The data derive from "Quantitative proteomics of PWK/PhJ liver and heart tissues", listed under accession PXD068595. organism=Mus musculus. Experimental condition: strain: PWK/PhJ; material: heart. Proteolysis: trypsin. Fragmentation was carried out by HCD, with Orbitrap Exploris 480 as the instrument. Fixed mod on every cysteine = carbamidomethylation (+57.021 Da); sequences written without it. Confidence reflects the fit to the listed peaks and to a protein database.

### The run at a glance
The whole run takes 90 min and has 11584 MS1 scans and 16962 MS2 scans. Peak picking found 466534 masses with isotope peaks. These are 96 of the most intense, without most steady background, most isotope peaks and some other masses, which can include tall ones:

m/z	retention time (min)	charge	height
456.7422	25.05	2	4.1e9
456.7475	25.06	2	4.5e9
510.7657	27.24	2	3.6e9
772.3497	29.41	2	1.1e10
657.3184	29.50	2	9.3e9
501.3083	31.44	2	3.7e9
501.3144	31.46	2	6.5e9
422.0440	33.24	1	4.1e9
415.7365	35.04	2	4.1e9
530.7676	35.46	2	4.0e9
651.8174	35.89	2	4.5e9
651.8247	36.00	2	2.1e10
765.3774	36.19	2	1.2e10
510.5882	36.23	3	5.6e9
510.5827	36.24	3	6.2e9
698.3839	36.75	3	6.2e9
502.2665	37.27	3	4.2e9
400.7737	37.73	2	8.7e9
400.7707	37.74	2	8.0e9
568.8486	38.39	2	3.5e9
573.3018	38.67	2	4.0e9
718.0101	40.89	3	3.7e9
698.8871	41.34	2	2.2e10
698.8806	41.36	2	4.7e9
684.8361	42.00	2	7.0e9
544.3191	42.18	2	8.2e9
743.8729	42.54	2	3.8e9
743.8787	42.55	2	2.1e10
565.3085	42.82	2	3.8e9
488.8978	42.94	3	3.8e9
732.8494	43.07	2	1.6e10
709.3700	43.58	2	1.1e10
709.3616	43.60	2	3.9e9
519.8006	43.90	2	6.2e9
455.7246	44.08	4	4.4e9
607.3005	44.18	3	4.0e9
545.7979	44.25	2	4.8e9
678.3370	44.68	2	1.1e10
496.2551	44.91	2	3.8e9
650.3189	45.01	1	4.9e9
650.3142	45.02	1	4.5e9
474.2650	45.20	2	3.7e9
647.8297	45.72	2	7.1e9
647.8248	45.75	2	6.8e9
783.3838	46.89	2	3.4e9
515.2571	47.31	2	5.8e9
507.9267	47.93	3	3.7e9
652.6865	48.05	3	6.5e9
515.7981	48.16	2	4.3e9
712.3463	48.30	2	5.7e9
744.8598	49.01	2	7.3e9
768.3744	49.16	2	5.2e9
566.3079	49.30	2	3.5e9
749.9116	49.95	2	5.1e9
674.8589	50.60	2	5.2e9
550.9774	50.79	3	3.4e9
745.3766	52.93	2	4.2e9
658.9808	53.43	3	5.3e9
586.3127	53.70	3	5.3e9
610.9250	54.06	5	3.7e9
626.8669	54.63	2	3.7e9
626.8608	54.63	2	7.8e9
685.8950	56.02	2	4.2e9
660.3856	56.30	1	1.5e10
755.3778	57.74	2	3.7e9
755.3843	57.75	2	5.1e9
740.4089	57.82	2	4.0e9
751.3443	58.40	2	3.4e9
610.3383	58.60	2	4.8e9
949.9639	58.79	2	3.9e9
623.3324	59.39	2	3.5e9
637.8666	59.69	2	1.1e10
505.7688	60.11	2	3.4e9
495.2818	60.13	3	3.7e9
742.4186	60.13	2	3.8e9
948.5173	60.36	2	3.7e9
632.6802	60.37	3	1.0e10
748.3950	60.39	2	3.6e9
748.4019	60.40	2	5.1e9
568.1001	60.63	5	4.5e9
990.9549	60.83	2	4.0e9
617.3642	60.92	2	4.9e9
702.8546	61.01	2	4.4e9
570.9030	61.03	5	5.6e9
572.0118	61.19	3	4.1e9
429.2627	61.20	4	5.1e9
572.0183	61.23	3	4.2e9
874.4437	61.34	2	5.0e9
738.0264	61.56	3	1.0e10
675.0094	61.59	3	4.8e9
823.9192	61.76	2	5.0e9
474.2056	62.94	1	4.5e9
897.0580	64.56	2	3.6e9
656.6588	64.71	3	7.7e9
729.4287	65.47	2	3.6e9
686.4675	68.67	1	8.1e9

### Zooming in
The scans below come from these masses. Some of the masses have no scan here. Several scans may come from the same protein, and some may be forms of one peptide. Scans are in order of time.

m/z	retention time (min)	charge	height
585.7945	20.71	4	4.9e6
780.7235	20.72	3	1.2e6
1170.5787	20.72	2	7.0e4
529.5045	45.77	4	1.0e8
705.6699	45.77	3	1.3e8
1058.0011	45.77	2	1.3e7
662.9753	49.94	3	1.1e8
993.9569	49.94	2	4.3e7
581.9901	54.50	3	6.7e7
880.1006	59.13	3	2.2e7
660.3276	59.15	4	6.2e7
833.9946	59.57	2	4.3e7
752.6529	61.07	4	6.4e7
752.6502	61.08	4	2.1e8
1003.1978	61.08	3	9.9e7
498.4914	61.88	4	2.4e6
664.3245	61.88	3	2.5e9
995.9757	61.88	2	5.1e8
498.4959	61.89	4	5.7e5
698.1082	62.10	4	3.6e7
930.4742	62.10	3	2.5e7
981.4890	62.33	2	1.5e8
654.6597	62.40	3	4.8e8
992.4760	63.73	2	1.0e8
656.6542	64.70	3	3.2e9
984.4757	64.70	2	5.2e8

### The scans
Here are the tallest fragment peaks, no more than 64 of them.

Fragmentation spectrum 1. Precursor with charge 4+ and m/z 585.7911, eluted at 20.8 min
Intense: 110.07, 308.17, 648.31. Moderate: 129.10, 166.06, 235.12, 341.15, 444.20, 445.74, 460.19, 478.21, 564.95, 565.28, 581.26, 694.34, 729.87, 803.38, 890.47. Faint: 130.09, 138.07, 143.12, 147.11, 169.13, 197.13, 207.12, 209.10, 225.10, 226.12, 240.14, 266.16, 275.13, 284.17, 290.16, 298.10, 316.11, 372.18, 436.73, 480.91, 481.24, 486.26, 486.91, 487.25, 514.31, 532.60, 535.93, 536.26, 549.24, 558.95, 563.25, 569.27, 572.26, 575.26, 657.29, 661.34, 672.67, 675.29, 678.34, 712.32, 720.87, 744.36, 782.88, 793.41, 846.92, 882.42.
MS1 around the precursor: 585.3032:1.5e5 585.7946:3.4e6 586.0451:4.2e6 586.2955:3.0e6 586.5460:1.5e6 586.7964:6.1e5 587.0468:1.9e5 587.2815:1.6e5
Best match: VAHPQDPHHSSEKPVIHCHK
Match confidence: near certain
Peak labels:
110.07,immonium H
129.10,y1-H2O+
130.09,y1-NH3+
143.12,a2+
147.11,y1+
169.13,internal PV-CO
197.13,internal PV
207.12,internal HP-CO
209.10,internal AH
225.10,internal HS
226.12,internal PQ
235.12,internal HP
266.16,y2-H2O+
275.13,internal HH
284.17,y2+
290.16,b3-H2O+
298.10,internal HC
308.17,b3+
341.15,internal PQD
372.18,internal PHH
444.20,y3+
445.74,y7++
478.21,internal HPQD
486.91,y12+++
487.25,y12+++ isotope
532.60,y13+++
563.25,y4-H2O+
564.95,y14+++
565.28,y14+++ isotope
575.26,internal PQDPH
581.26,y4+
648.31,b6+
661.34,y11++
675.29,internal PHHSSE
678.34,y17+++
694.34,y5+
720.87,y12-H2O++
729.87,y12++
744.36,internal PVIHCH
793.41,y6+
846.92,y14++
882.42,b8+
890.47,y7+

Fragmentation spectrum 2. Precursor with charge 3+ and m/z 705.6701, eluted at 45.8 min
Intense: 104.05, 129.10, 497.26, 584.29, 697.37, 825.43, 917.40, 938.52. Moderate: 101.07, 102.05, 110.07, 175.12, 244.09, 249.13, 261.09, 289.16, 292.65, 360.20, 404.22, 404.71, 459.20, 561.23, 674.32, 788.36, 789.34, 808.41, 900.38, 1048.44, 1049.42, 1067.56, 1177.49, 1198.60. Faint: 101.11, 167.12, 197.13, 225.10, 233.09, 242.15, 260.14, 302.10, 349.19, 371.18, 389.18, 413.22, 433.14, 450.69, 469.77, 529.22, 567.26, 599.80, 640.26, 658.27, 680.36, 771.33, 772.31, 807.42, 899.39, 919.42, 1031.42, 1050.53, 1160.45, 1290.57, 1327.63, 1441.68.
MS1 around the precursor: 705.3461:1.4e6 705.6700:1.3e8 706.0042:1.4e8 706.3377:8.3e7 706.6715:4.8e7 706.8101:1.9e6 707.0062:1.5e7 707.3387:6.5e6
Best match: KMEGDLNEMEIQLSHANR
Match confidence: near certain
Peak labels:
101.07,immonium Q
101.11,a1+
102.05,immonium E
104.05,immonium M
110.07,immonium H
175.12,y1+
225.10,internal SH
233.09,internal ME-CO
244.09,internal NE
249.13,y4++
260.14,b2+
261.09,internal ME
289.16,y2+
292.65,y5++
302.10,internal EGD
349.19,y6++
360.20,y3+
371.18,b3-H2O+
389.18,b3+
404.22,y7-H2O++
404.71,y7-NH3++
413.22,y7++
433.14,internal MEGD
450.69,b8-NH3++
459.20,b8++
469.77,y8++
497.26,y4+
561.23,b5+
567.26,y5-NH3+
584.29,y5+
599.80,y10++
674.32,b6+
697.37,y6+
771.33,b7-NH3+
788.36,b7+
807.42,y7-H2O+
808.41,y7-NH3+
825.43,y7+
899.39,b8-H2O+
900.38,b8-NH3+
917.40,b8+
919.42,y16-H2O++
938.52,y8+
1031.42,b9-NH3+
1048.44,b9+
1050.53,y9-NH3+
1067.56,y9+
1160.45,b10-NH3+
1177.49,b10+
1198.60,y10+
1290.57,b11+
1327.63,y11+
1441.68,y12+

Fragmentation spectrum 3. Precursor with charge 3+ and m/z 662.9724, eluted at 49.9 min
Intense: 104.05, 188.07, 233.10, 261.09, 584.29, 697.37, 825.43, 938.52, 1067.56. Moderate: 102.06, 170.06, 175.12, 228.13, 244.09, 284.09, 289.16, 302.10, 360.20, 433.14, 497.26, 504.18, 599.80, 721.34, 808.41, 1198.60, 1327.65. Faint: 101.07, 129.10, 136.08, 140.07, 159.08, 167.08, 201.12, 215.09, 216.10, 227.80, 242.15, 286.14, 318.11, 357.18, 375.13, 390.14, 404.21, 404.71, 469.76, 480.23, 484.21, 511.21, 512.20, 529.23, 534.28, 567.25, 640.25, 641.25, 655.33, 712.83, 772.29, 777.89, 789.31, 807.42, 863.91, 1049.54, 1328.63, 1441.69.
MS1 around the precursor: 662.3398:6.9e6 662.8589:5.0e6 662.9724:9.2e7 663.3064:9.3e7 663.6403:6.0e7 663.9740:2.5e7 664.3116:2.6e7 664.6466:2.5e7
Relative to scan 2, the neutral mass is about 128.09 Da lighter. Shared peaks include scan 2's y6+, y7+, y8+, y8++, y9+, y10+, y10++ and y12+. Moved by the same mass: that scan's b3+ to 261.09 (b2+ here), b5+ to 433.14 (b4+ here), b8+ to 789.31 (b7+ here).
Best match: MEGDLNEMEIQLSHANR
Match confidence: near certain
Peak labels:
101.07,immonium Q
102.06,immonium E
104.05,immonium M
175.12,y1+
201.12,internal LS
216.10,internal NE-CO
228.13,internal LN
233.10,a2+
242.15,internal IQ
244.09,internal NE
261.09,b2+
284.09,internal EGD-H2O
286.14,internal GDL
289.16,y2+
302.10,internal EGD
318.11,b3+
357.18,internal LNE
360.20,y3+
375.13,internal NEM
404.21,y7-H2O++
404.71,y7-NH3++
433.14,b4+
469.76,y8++
480.23,y4-NH3+
497.26,y4+
504.18,internal NEME
534.28,y9++
584.29,y5+
599.80,y10++
697.37,y6+
712.83,y12-NH3++
721.34,y12++
772.29,b7-NH3+
777.89,y13++
789.31,b7+
807.42,y7-H2O+
808.41,y7-NH3+
825.43,y7+
863.91,y15++
938.52,y8+
1049.54,y9-H2O+
1067.56,y9+
1198.60,y10+
1441.69,y12+

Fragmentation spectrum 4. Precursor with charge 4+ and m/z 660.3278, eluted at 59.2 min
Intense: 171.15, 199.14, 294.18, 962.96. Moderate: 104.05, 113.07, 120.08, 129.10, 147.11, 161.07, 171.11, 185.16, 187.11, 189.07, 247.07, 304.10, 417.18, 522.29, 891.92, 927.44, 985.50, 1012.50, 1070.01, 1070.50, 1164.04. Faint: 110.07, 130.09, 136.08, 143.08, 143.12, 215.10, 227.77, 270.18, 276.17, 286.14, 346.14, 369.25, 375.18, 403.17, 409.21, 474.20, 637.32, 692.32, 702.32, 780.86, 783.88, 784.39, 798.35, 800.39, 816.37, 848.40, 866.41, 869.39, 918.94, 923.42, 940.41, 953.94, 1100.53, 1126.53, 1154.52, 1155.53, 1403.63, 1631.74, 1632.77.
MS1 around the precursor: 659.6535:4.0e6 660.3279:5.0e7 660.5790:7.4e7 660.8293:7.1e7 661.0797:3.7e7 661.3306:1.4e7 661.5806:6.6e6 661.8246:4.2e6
Best match: VVIGMDVAASEFYRN[Deamidated]GKYDLDFK
Match confidence: near certain
Peak labels:
104.05,immonium M
120.08,immonium F
129.10,y1-H2O+
130.09,y1-NH3+
136.08,immonium Y
143.08,internal AA
143.12,internal IG-CO
147.11,y1+
161.07,internal GM-CO
171.11,internal IG
171.15,a2+
187.11,internal DV-CO
189.07,internal GM
199.14,b2+
215.10,internal DV
247.07,internal MD
270.18,internal VIG
276.17,y2-H2O+
286.14,internal DVA
294.18,y2+
304.10,internal GMD
346.14,internal MDV
369.25,b4+
403.17,internal GMDV
409.21,y3+
417.18,internal IGMD
522.29,y4+
637.32,y5+
783.88,y12++
784.39,y12++ isotope
800.39,y6+
848.40,y13++
891.92,y14++
927.44,y15++
962.96,y16++
985.50,y8+
1012.50,y17++
1070.01,y18++
1100.53,y9+
1126.53,y19-H2O++
1155.53,y20-NH3++
1164.04,y20++

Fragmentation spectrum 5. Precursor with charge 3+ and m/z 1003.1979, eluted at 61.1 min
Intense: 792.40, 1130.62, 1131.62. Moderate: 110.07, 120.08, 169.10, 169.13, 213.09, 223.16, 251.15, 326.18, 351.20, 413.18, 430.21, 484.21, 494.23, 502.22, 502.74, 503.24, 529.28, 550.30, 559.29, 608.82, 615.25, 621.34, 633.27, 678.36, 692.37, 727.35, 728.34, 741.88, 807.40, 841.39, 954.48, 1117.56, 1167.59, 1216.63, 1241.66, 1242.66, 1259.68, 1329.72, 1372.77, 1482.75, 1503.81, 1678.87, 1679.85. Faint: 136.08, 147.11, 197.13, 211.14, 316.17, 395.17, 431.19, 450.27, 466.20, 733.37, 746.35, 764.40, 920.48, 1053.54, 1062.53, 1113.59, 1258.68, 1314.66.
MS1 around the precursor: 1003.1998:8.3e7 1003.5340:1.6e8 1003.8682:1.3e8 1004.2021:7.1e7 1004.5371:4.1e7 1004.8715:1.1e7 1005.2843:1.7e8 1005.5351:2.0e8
Best match: HIADLAGNPDLVLPVPAFNVINGGSHAGNK
Match confidence: near certain
Peak labels:
110.07,immonium H
120.08,immonium F
147.11,y1+
169.10,internal PA
169.13,internal PV-CO
197.13,internal PV
211.14,internal LP
213.09,internal PD
223.16,a2+
251.15,b2+
316.17,internal PAF
430.21,internal PAFN
494.23,b10-NH3++
502.74,b10++
529.28,internal PAFNV
550.30,b5+
559.29,b11++
608.82,b12++
621.34,b6+
678.36,b7+
727.35,y8+
733.37,y15-NH3++
741.88,y15++
764.40,a8+
792.40,b8+
841.39,y9+
954.48,y10+
1053.54,y11+
1117.56,b11+
1167.59,y12+
1216.63,b12+
1241.66,b25++
1314.66,y13+
1329.72,b13+
1482.75,y15+
1678.87,y17+

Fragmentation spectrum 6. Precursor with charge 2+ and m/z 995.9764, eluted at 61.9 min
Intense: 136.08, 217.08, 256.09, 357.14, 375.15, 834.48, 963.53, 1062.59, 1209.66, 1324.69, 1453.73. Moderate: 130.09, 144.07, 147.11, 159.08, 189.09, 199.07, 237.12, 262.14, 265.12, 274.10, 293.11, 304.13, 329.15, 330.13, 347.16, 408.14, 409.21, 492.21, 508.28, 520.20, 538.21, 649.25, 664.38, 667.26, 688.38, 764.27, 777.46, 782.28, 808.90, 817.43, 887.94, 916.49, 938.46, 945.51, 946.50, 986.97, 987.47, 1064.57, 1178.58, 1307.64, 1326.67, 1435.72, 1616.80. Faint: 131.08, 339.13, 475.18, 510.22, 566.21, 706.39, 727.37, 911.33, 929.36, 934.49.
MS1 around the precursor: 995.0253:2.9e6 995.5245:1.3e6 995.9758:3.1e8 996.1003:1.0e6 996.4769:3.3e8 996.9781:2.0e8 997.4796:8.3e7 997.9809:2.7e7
Best match: DTGTYEDFVEGLRVFDK
Match confidence: near certain
Peak labels:
130.09,y1-NH3+
131.08,internal TG-CO
136.08,immonium Y
147.11,y1+
159.08,internal TG
189.09,a2+
199.07,b2-H2O+
217.08,b2+
237.12,internal TY-CO
256.09,b3-H2O+
262.14,y2+
265.12,internal TY
274.10,b3+
293.11,internal YE
347.16,a4+
357.14,b4-H2O+
375.15,b4+
408.14,internal YED
409.21,y3+
508.28,y4+
510.22,a5+
520.20,b5-H2O+
538.21,b5+
649.25,b6-H2O+
664.38,y5+
667.26,b6+
727.37,y12++
764.27,b7-H2O+
777.46,y6+
782.28,b7+
808.90,y13++
834.48,y7+
887.94,y15++
911.33,b8-H2O+
929.36,b8+
938.46,y16++
945.51,y8-H2O+
946.50,y8-NH3+
963.53,y8+
986.97,p-H2O++
987.47,p-NH3++
1062.59,y9+
1209.66,y10+
1324.69,y11+
1435.72,y12-H2O+
1453.73,y12+
1616.80,y13+

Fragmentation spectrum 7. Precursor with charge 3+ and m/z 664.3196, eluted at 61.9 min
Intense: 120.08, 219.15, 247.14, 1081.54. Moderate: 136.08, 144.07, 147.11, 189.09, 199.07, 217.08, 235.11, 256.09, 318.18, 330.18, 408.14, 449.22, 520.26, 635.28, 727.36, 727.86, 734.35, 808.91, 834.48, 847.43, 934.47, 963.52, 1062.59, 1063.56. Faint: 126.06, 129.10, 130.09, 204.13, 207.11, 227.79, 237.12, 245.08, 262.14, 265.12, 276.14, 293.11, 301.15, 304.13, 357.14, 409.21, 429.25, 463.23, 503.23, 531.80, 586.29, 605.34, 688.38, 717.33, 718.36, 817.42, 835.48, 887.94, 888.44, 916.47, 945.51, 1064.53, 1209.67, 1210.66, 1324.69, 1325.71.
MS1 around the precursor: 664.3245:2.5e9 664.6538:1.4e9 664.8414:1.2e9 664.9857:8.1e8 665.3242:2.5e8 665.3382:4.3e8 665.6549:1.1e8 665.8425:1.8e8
Same neutral mass as scan 6, at another charge and at about the same time. Shared peaks include that scan's y7+, y8+, y9+, y10+, y11+, y12++, y13++ and y15++.
Best match: DTGTYEDFVEGLRVFDK
Match confidence: near certain
Peak labels:
120.08,immonium F
129.10,y1-H2O+
130.09,y1-NH3+
136.08,immonium Y
147.11,y1+
189.09,a2+
199.07,b2-H2O+
217.08,b2+
256.09,b3-H2O+
262.14,y2+
357.14,b4-H2O+
408.14,internal YED
409.21,y3+
531.80,y9++
605.34,y10++
718.36,y12-H2O++
727.36,y12++
727.86,y12++ isotope
808.91,y13++
834.48,y7+
887.94,y15++
888.44,y15++ isotope
945.51,y8-H2O+
963.52,y8+
1062.59,y9+
1209.67,y10+
1324.69,y11+

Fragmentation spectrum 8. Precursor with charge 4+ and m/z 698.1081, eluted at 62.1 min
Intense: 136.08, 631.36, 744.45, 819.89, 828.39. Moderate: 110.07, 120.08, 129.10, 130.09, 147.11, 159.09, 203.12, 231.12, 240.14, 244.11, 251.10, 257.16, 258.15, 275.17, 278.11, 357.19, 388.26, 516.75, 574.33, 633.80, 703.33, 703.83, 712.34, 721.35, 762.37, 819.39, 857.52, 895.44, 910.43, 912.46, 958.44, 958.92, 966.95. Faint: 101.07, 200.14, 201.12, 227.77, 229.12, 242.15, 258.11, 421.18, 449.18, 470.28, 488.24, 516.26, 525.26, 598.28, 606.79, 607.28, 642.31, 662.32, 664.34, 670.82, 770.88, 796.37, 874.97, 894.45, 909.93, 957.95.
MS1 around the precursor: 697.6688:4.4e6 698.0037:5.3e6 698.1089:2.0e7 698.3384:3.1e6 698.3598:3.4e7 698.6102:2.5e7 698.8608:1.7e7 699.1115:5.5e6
Best match: QEAHFSLVHYAGTVDYNILGWLQK
Match confidence: near certain
Peak labels:
101.07,a1+
110.07,immonium H
120.08,immonium F
129.10,y1-H2O+
130.09,y1-NH3+
136.08,immonium Y
147.11,y1+
159.09,immonium W
201.12,internal SL
242.15,internal LQ
244.11,internal GW
257.16,y2-H2O+
258.11,b2+
258.15,y2-NH3+
275.17,y2+
278.11,internal YN
357.19,internal LGW
388.26,y3+
449.18,b4-NH3+
470.28,internal ILGW
516.26,b9-H2O++
516.75,b9-NH3++
525.26,b9++
574.33,y4+
598.28,b10-NH3++
606.79,b10++
631.36,y5+
633.80,b11-NH3++
642.31,b11++
662.32,b12-NH3++
670.82,b12++
712.34,b13-H2O++
721.35,b13++
744.45,y6+
762.37,b14-NH3++
770.88,b14++
796.37,b7-NH3+
819.39,b15-H2O++
819.89,b15-NH3++
828.39,b15++
857.52,y7+
894.45,b8-H2O+
895.44,b8-NH3+
909.93,b16++
910.43,b16++ isotope
912.46,b8+
957.95,b17-H2O++
958.44,b17-NH3++
966.95,b17++

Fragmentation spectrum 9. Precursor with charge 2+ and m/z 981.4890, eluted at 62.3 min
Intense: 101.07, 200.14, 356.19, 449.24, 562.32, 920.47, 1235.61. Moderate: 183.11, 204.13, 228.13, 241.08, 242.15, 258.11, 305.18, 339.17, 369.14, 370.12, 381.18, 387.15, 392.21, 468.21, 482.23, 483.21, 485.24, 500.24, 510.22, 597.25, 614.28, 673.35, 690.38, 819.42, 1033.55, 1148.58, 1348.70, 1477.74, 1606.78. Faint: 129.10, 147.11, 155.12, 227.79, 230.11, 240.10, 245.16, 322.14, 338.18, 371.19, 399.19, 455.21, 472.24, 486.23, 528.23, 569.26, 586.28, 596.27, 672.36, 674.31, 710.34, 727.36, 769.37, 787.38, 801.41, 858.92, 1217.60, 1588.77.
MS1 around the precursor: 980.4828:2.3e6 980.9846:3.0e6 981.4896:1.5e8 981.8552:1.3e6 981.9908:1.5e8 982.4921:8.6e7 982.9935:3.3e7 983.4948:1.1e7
Best match: NLQEEISDLTEQLGSTGK
Match confidence: near certain
Peak labels:
101.07,immonium Q
129.10,y1-H2O+
147.11,y1+
200.14,a2+
204.13,y2+
228.13,b2+
230.11,internal QE-CO
240.10,internal QE-H2O
242.15,internal LQ
258.11,internal QE
305.18,y3+
338.18,b3-H2O+
339.17,b3-NH3+
356.19,b3+
369.14,internal QEE-H2O
371.19,internal LQE
387.15,internal QEE
392.21,y4+
449.24,y5+
468.21,b4-NH3+
472.24,internal LTEQ
485.24,b4+
500.24,internal LQEE
562.32,y6+
596.27,b5-H2O+
597.25,b5-NH3+
614.28,b5+
672.36,y7-H2O+
673.35,y7-NH3+
690.38,y7+
710.34,b6-NH3+
727.36,b6+
801.41,y8-H2O+
819.42,y8+
858.92,y16-H2O++
920.47,y9+
1033.55,y10+
1148.58,y11+
1217.60,y12-H2O+
1235.61,y12+
1348.70,y13+
1477.74,y14+
1588.77,y15-H2O+
1606.78,y15+

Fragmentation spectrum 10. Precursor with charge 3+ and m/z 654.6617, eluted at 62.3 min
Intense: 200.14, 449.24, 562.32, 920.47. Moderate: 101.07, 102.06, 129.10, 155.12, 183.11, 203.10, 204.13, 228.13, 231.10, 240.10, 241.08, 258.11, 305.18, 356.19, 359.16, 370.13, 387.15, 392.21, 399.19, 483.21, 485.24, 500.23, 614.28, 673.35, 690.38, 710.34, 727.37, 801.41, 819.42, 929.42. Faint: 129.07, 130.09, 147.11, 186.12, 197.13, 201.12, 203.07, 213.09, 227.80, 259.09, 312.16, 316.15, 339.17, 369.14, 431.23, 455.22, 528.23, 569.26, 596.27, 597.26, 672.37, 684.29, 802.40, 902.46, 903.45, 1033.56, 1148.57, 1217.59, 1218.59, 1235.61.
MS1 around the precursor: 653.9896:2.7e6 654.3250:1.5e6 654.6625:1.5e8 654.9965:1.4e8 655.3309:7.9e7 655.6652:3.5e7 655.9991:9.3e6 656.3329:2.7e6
The same neutral mass as scan 9, in a different charge state and at about the same time. The peaks in common include that scan's y5+, y6+, y7+, y8+, y9+, y10+, y11+ and y12+.
Best match: NLQEEISDLTEQLGSTGK
Match confidence: near certain
Peak labels:
101.07,immonium Q
102.06,immonium E
129.10,y1-H2O+
130.09,y1-NH3+
147.11,y1+
183.11,internal IS-H2O
186.12,y2-H2O+
200.14,a2+
201.12,internal IS
203.07,internal SD
203.10,internal TE-CO
204.13,y2+
213.09,internal TE-H2O
228.13,b2+
231.10,internal TE
240.10,internal QE-H2O
241.08,internal EE-H2O
258.11,internal QE
259.09,internal EE
305.18,y3+
316.15,internal ISD
339.17,b3-NH3+
356.19,b3+
359.16,internal TEQ
369.14,internal QEE-H2O
387.15,internal QEE
392.21,y4+
431.23,y5-H2O+
449.24,y5+
485.24,b4+
500.23,internal LQEE
562.32,y6+
596.27,b5-H2O+
597.26,b5-NH3+
614.28,b5+
672.37,y7-H2O+
673.35,y7-NH3+
690.38,y7+
710.34,b6-NH3+
727.37,b6+
801.41,y8-H2O+
802.40,y8-NH3+
819.42,y8+
902.46,y9-H2O+
903.45,y9-NH3+
920.47,y9+
929.42,b8+
1033.56,y10+
1148.57,y11+
1217.59,y12-H2O+
1218.59,y12-NH3+
1235.61,y12+

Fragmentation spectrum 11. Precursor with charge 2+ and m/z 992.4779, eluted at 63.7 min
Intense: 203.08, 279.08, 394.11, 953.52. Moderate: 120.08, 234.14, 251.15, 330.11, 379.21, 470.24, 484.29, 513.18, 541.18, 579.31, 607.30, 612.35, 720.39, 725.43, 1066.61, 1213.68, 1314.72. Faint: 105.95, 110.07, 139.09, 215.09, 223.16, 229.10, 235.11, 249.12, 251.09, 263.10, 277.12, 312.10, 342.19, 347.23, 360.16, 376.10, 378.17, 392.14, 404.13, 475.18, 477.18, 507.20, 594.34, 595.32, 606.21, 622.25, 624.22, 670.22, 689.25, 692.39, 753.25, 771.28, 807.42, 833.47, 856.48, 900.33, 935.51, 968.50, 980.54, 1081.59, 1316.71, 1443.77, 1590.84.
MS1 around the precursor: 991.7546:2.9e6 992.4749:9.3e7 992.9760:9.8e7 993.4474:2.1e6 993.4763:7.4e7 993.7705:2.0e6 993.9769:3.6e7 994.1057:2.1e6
Best match: M[Oxidation]MDFETFLPMLQHISK
Match confidence: toss-up
Other contenders: MM[Oxidation]DFETFLPMLQHISK (toss-up)
Same sequence; the site is what is uncertain.
Peak labels for the first candidate:
110.07,immonium H
120.08,immonium F
215.09,b2-CH4SO+
223.16,internal HI-CO
229.10,internal PM
234.14,y2+
235.11,internal DF-CO
249.12,internal TF
251.09,a2+
251.15,internal HI
263.10,internal DF
277.12,internal FE
279.08,b2+
330.11,b3-CH4SO+
342.19,internal LPM
347.23,y3+
360.16,internal FET-H2O
376.10,b3-H2O+
378.17,internal FET
379.21,internal LQH
392.14,internal DFE
394.11,b3+
470.24,internal PMLQ
477.18,b4-CH4SO+
484.29,y4+
513.18,a4+
541.18,b4+
594.34,y5-H2O+
595.32,y5-NH3+
607.30,internal PMLQH
612.35,y5+
670.22,b5+
720.39,internal PMLQHI
725.43,y6+
856.48,y7+
900.33,b7-H2O+
935.51,y8-H2O+
953.52,y8+
1066.61,y9+
1213.68,y10+
1314.72,y11+
1443.77,y12+
1590.84,y13+

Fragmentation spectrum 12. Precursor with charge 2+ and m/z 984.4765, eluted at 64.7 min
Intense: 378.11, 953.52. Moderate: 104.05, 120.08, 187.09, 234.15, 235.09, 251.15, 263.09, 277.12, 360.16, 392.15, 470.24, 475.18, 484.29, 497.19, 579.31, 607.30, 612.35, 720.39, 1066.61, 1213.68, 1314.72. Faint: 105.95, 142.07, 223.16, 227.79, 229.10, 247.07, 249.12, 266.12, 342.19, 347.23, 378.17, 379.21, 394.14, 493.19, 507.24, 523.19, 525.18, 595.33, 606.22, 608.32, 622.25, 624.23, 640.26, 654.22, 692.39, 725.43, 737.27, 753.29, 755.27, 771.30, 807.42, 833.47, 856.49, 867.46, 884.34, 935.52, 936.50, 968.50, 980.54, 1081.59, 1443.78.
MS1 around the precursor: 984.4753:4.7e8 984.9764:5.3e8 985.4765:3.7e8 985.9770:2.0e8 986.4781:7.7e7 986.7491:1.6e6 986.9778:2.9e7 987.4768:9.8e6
Best match: MMDFETFLPMLQHISK
Match confidence: near certain
Peak labels:
104.05,immonium M
120.08,immonium F
223.16,internal HI-CO
229.10,internal PM
234.15,y2+
235.09,a2+
247.07,internal MD
249.12,internal TF
251.15,internal HI
263.09,b2+
266.12,internal QH
277.12,internal FE
347.23,y3+
360.16,internal FET-H2O
378.11,b3+
378.17,internal FET
379.21,internal LQH
392.15,internal DFE
394.14,internal MDF
470.24,internal PMLQ
484.29,y4+
493.19,internal DFET
497.19,a4+
523.19,internal MDFE
525.18,b4+
595.33,y5-NH3+
607.30,internal PMLQH
612.35,y5+
654.22,b5+
720.39,internal PMLQHI
725.43,y6+
737.27,b6-H2O+
755.27,b6+
884.34,b7-H2O+
935.52,y8-H2O+
936.50,y8-NH3+
953.52,y8+
1066.61,y9+
1213.68,y10+
1314.72,y11+
1443.78,y12+

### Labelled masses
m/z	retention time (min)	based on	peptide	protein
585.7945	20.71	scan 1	VAHPQDPHHSSEKPVIHCHK	Ablim1
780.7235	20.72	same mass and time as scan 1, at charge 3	VAHPQDPHHSSEKPVIHCHK	Ablim1
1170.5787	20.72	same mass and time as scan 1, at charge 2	VAHPQDPHHSSEKPVIHCHK	Ablim1
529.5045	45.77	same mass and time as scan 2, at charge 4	KMEGDLNEMEIQLSHANR	Myh7
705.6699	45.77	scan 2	KMEGDLNEMEIQLSHANR	Myh7
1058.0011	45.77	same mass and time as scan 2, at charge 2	KMEGDLNEMEIQLSHANR	Myh7
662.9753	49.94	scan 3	MEGDLNEMEIQLSHANR	Myh7
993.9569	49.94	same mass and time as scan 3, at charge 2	MEGDLNEMEIQLSHANR	Myh7
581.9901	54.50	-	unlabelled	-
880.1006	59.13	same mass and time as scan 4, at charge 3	VVIGMDVAASEFYRN[Deamidated]GKYDLDFK	Eno3
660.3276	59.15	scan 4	VVIGMDVAASEFYRN[Deamidated]GKYDLDFK	Eno3
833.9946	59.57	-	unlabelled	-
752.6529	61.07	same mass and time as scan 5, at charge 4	HIADLAGNPDLVLPVPAFNVINGGSHAGNK	Eno3
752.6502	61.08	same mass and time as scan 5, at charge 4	HIADLAGNPDLVLPVPAFNVINGGSHAGNK	Eno3
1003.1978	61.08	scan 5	HIADLAGNPDLVLPVPAFNVINGGSHAGNK	Eno3
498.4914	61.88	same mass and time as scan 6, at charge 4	DTGTYEDFVEGLRVFDK	Myl3
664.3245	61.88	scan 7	DTGTYEDFVEGLRVFDK	Myl3
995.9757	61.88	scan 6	DTGTYEDFVEGLRVFDK	Myl3
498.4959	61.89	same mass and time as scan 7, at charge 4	DTGTYEDFVEGLRVFDK	Myl3
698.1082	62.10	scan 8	QEAHFSLVHYAGTVDYNILGWLQK	Myh7
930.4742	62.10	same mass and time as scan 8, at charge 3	QEAHFSLVHYAGTVDYNILGWLQK	Myh7
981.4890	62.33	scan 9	NLQEEISDLTEQLGSTGK	Myh7
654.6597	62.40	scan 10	NLQEEISDLTEQLGSTGK	Myh7
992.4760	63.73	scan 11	M[Oxidation]MDFETFLPMLQHISK (site uncertain)	Myl3
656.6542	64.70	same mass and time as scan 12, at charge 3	MMDFETFLPMLQHISK	Myl3
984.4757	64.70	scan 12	MMDFETFLPMLQHISK	Myl3

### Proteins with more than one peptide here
- Scans 2, 3, 8, 9 and 10: 4 peptides of Myosin-7 (Myh7, Q91Z83). These scans cover residues 573-596, 1504-1521 and 1617-1634 of its 1935 residues.
- Scans 4 and 5: 2 peptides of Beta-enolase (Eno3, P21550). These scans cover residues 133-162 and 240-262 of its 434 residues.
- Scans 6, 7, 11 and 12: 2 peptides of Myosin light chain 3 (Myl3, P09542). These scans cover residues 117-132 and 135-151 of its 204 residues.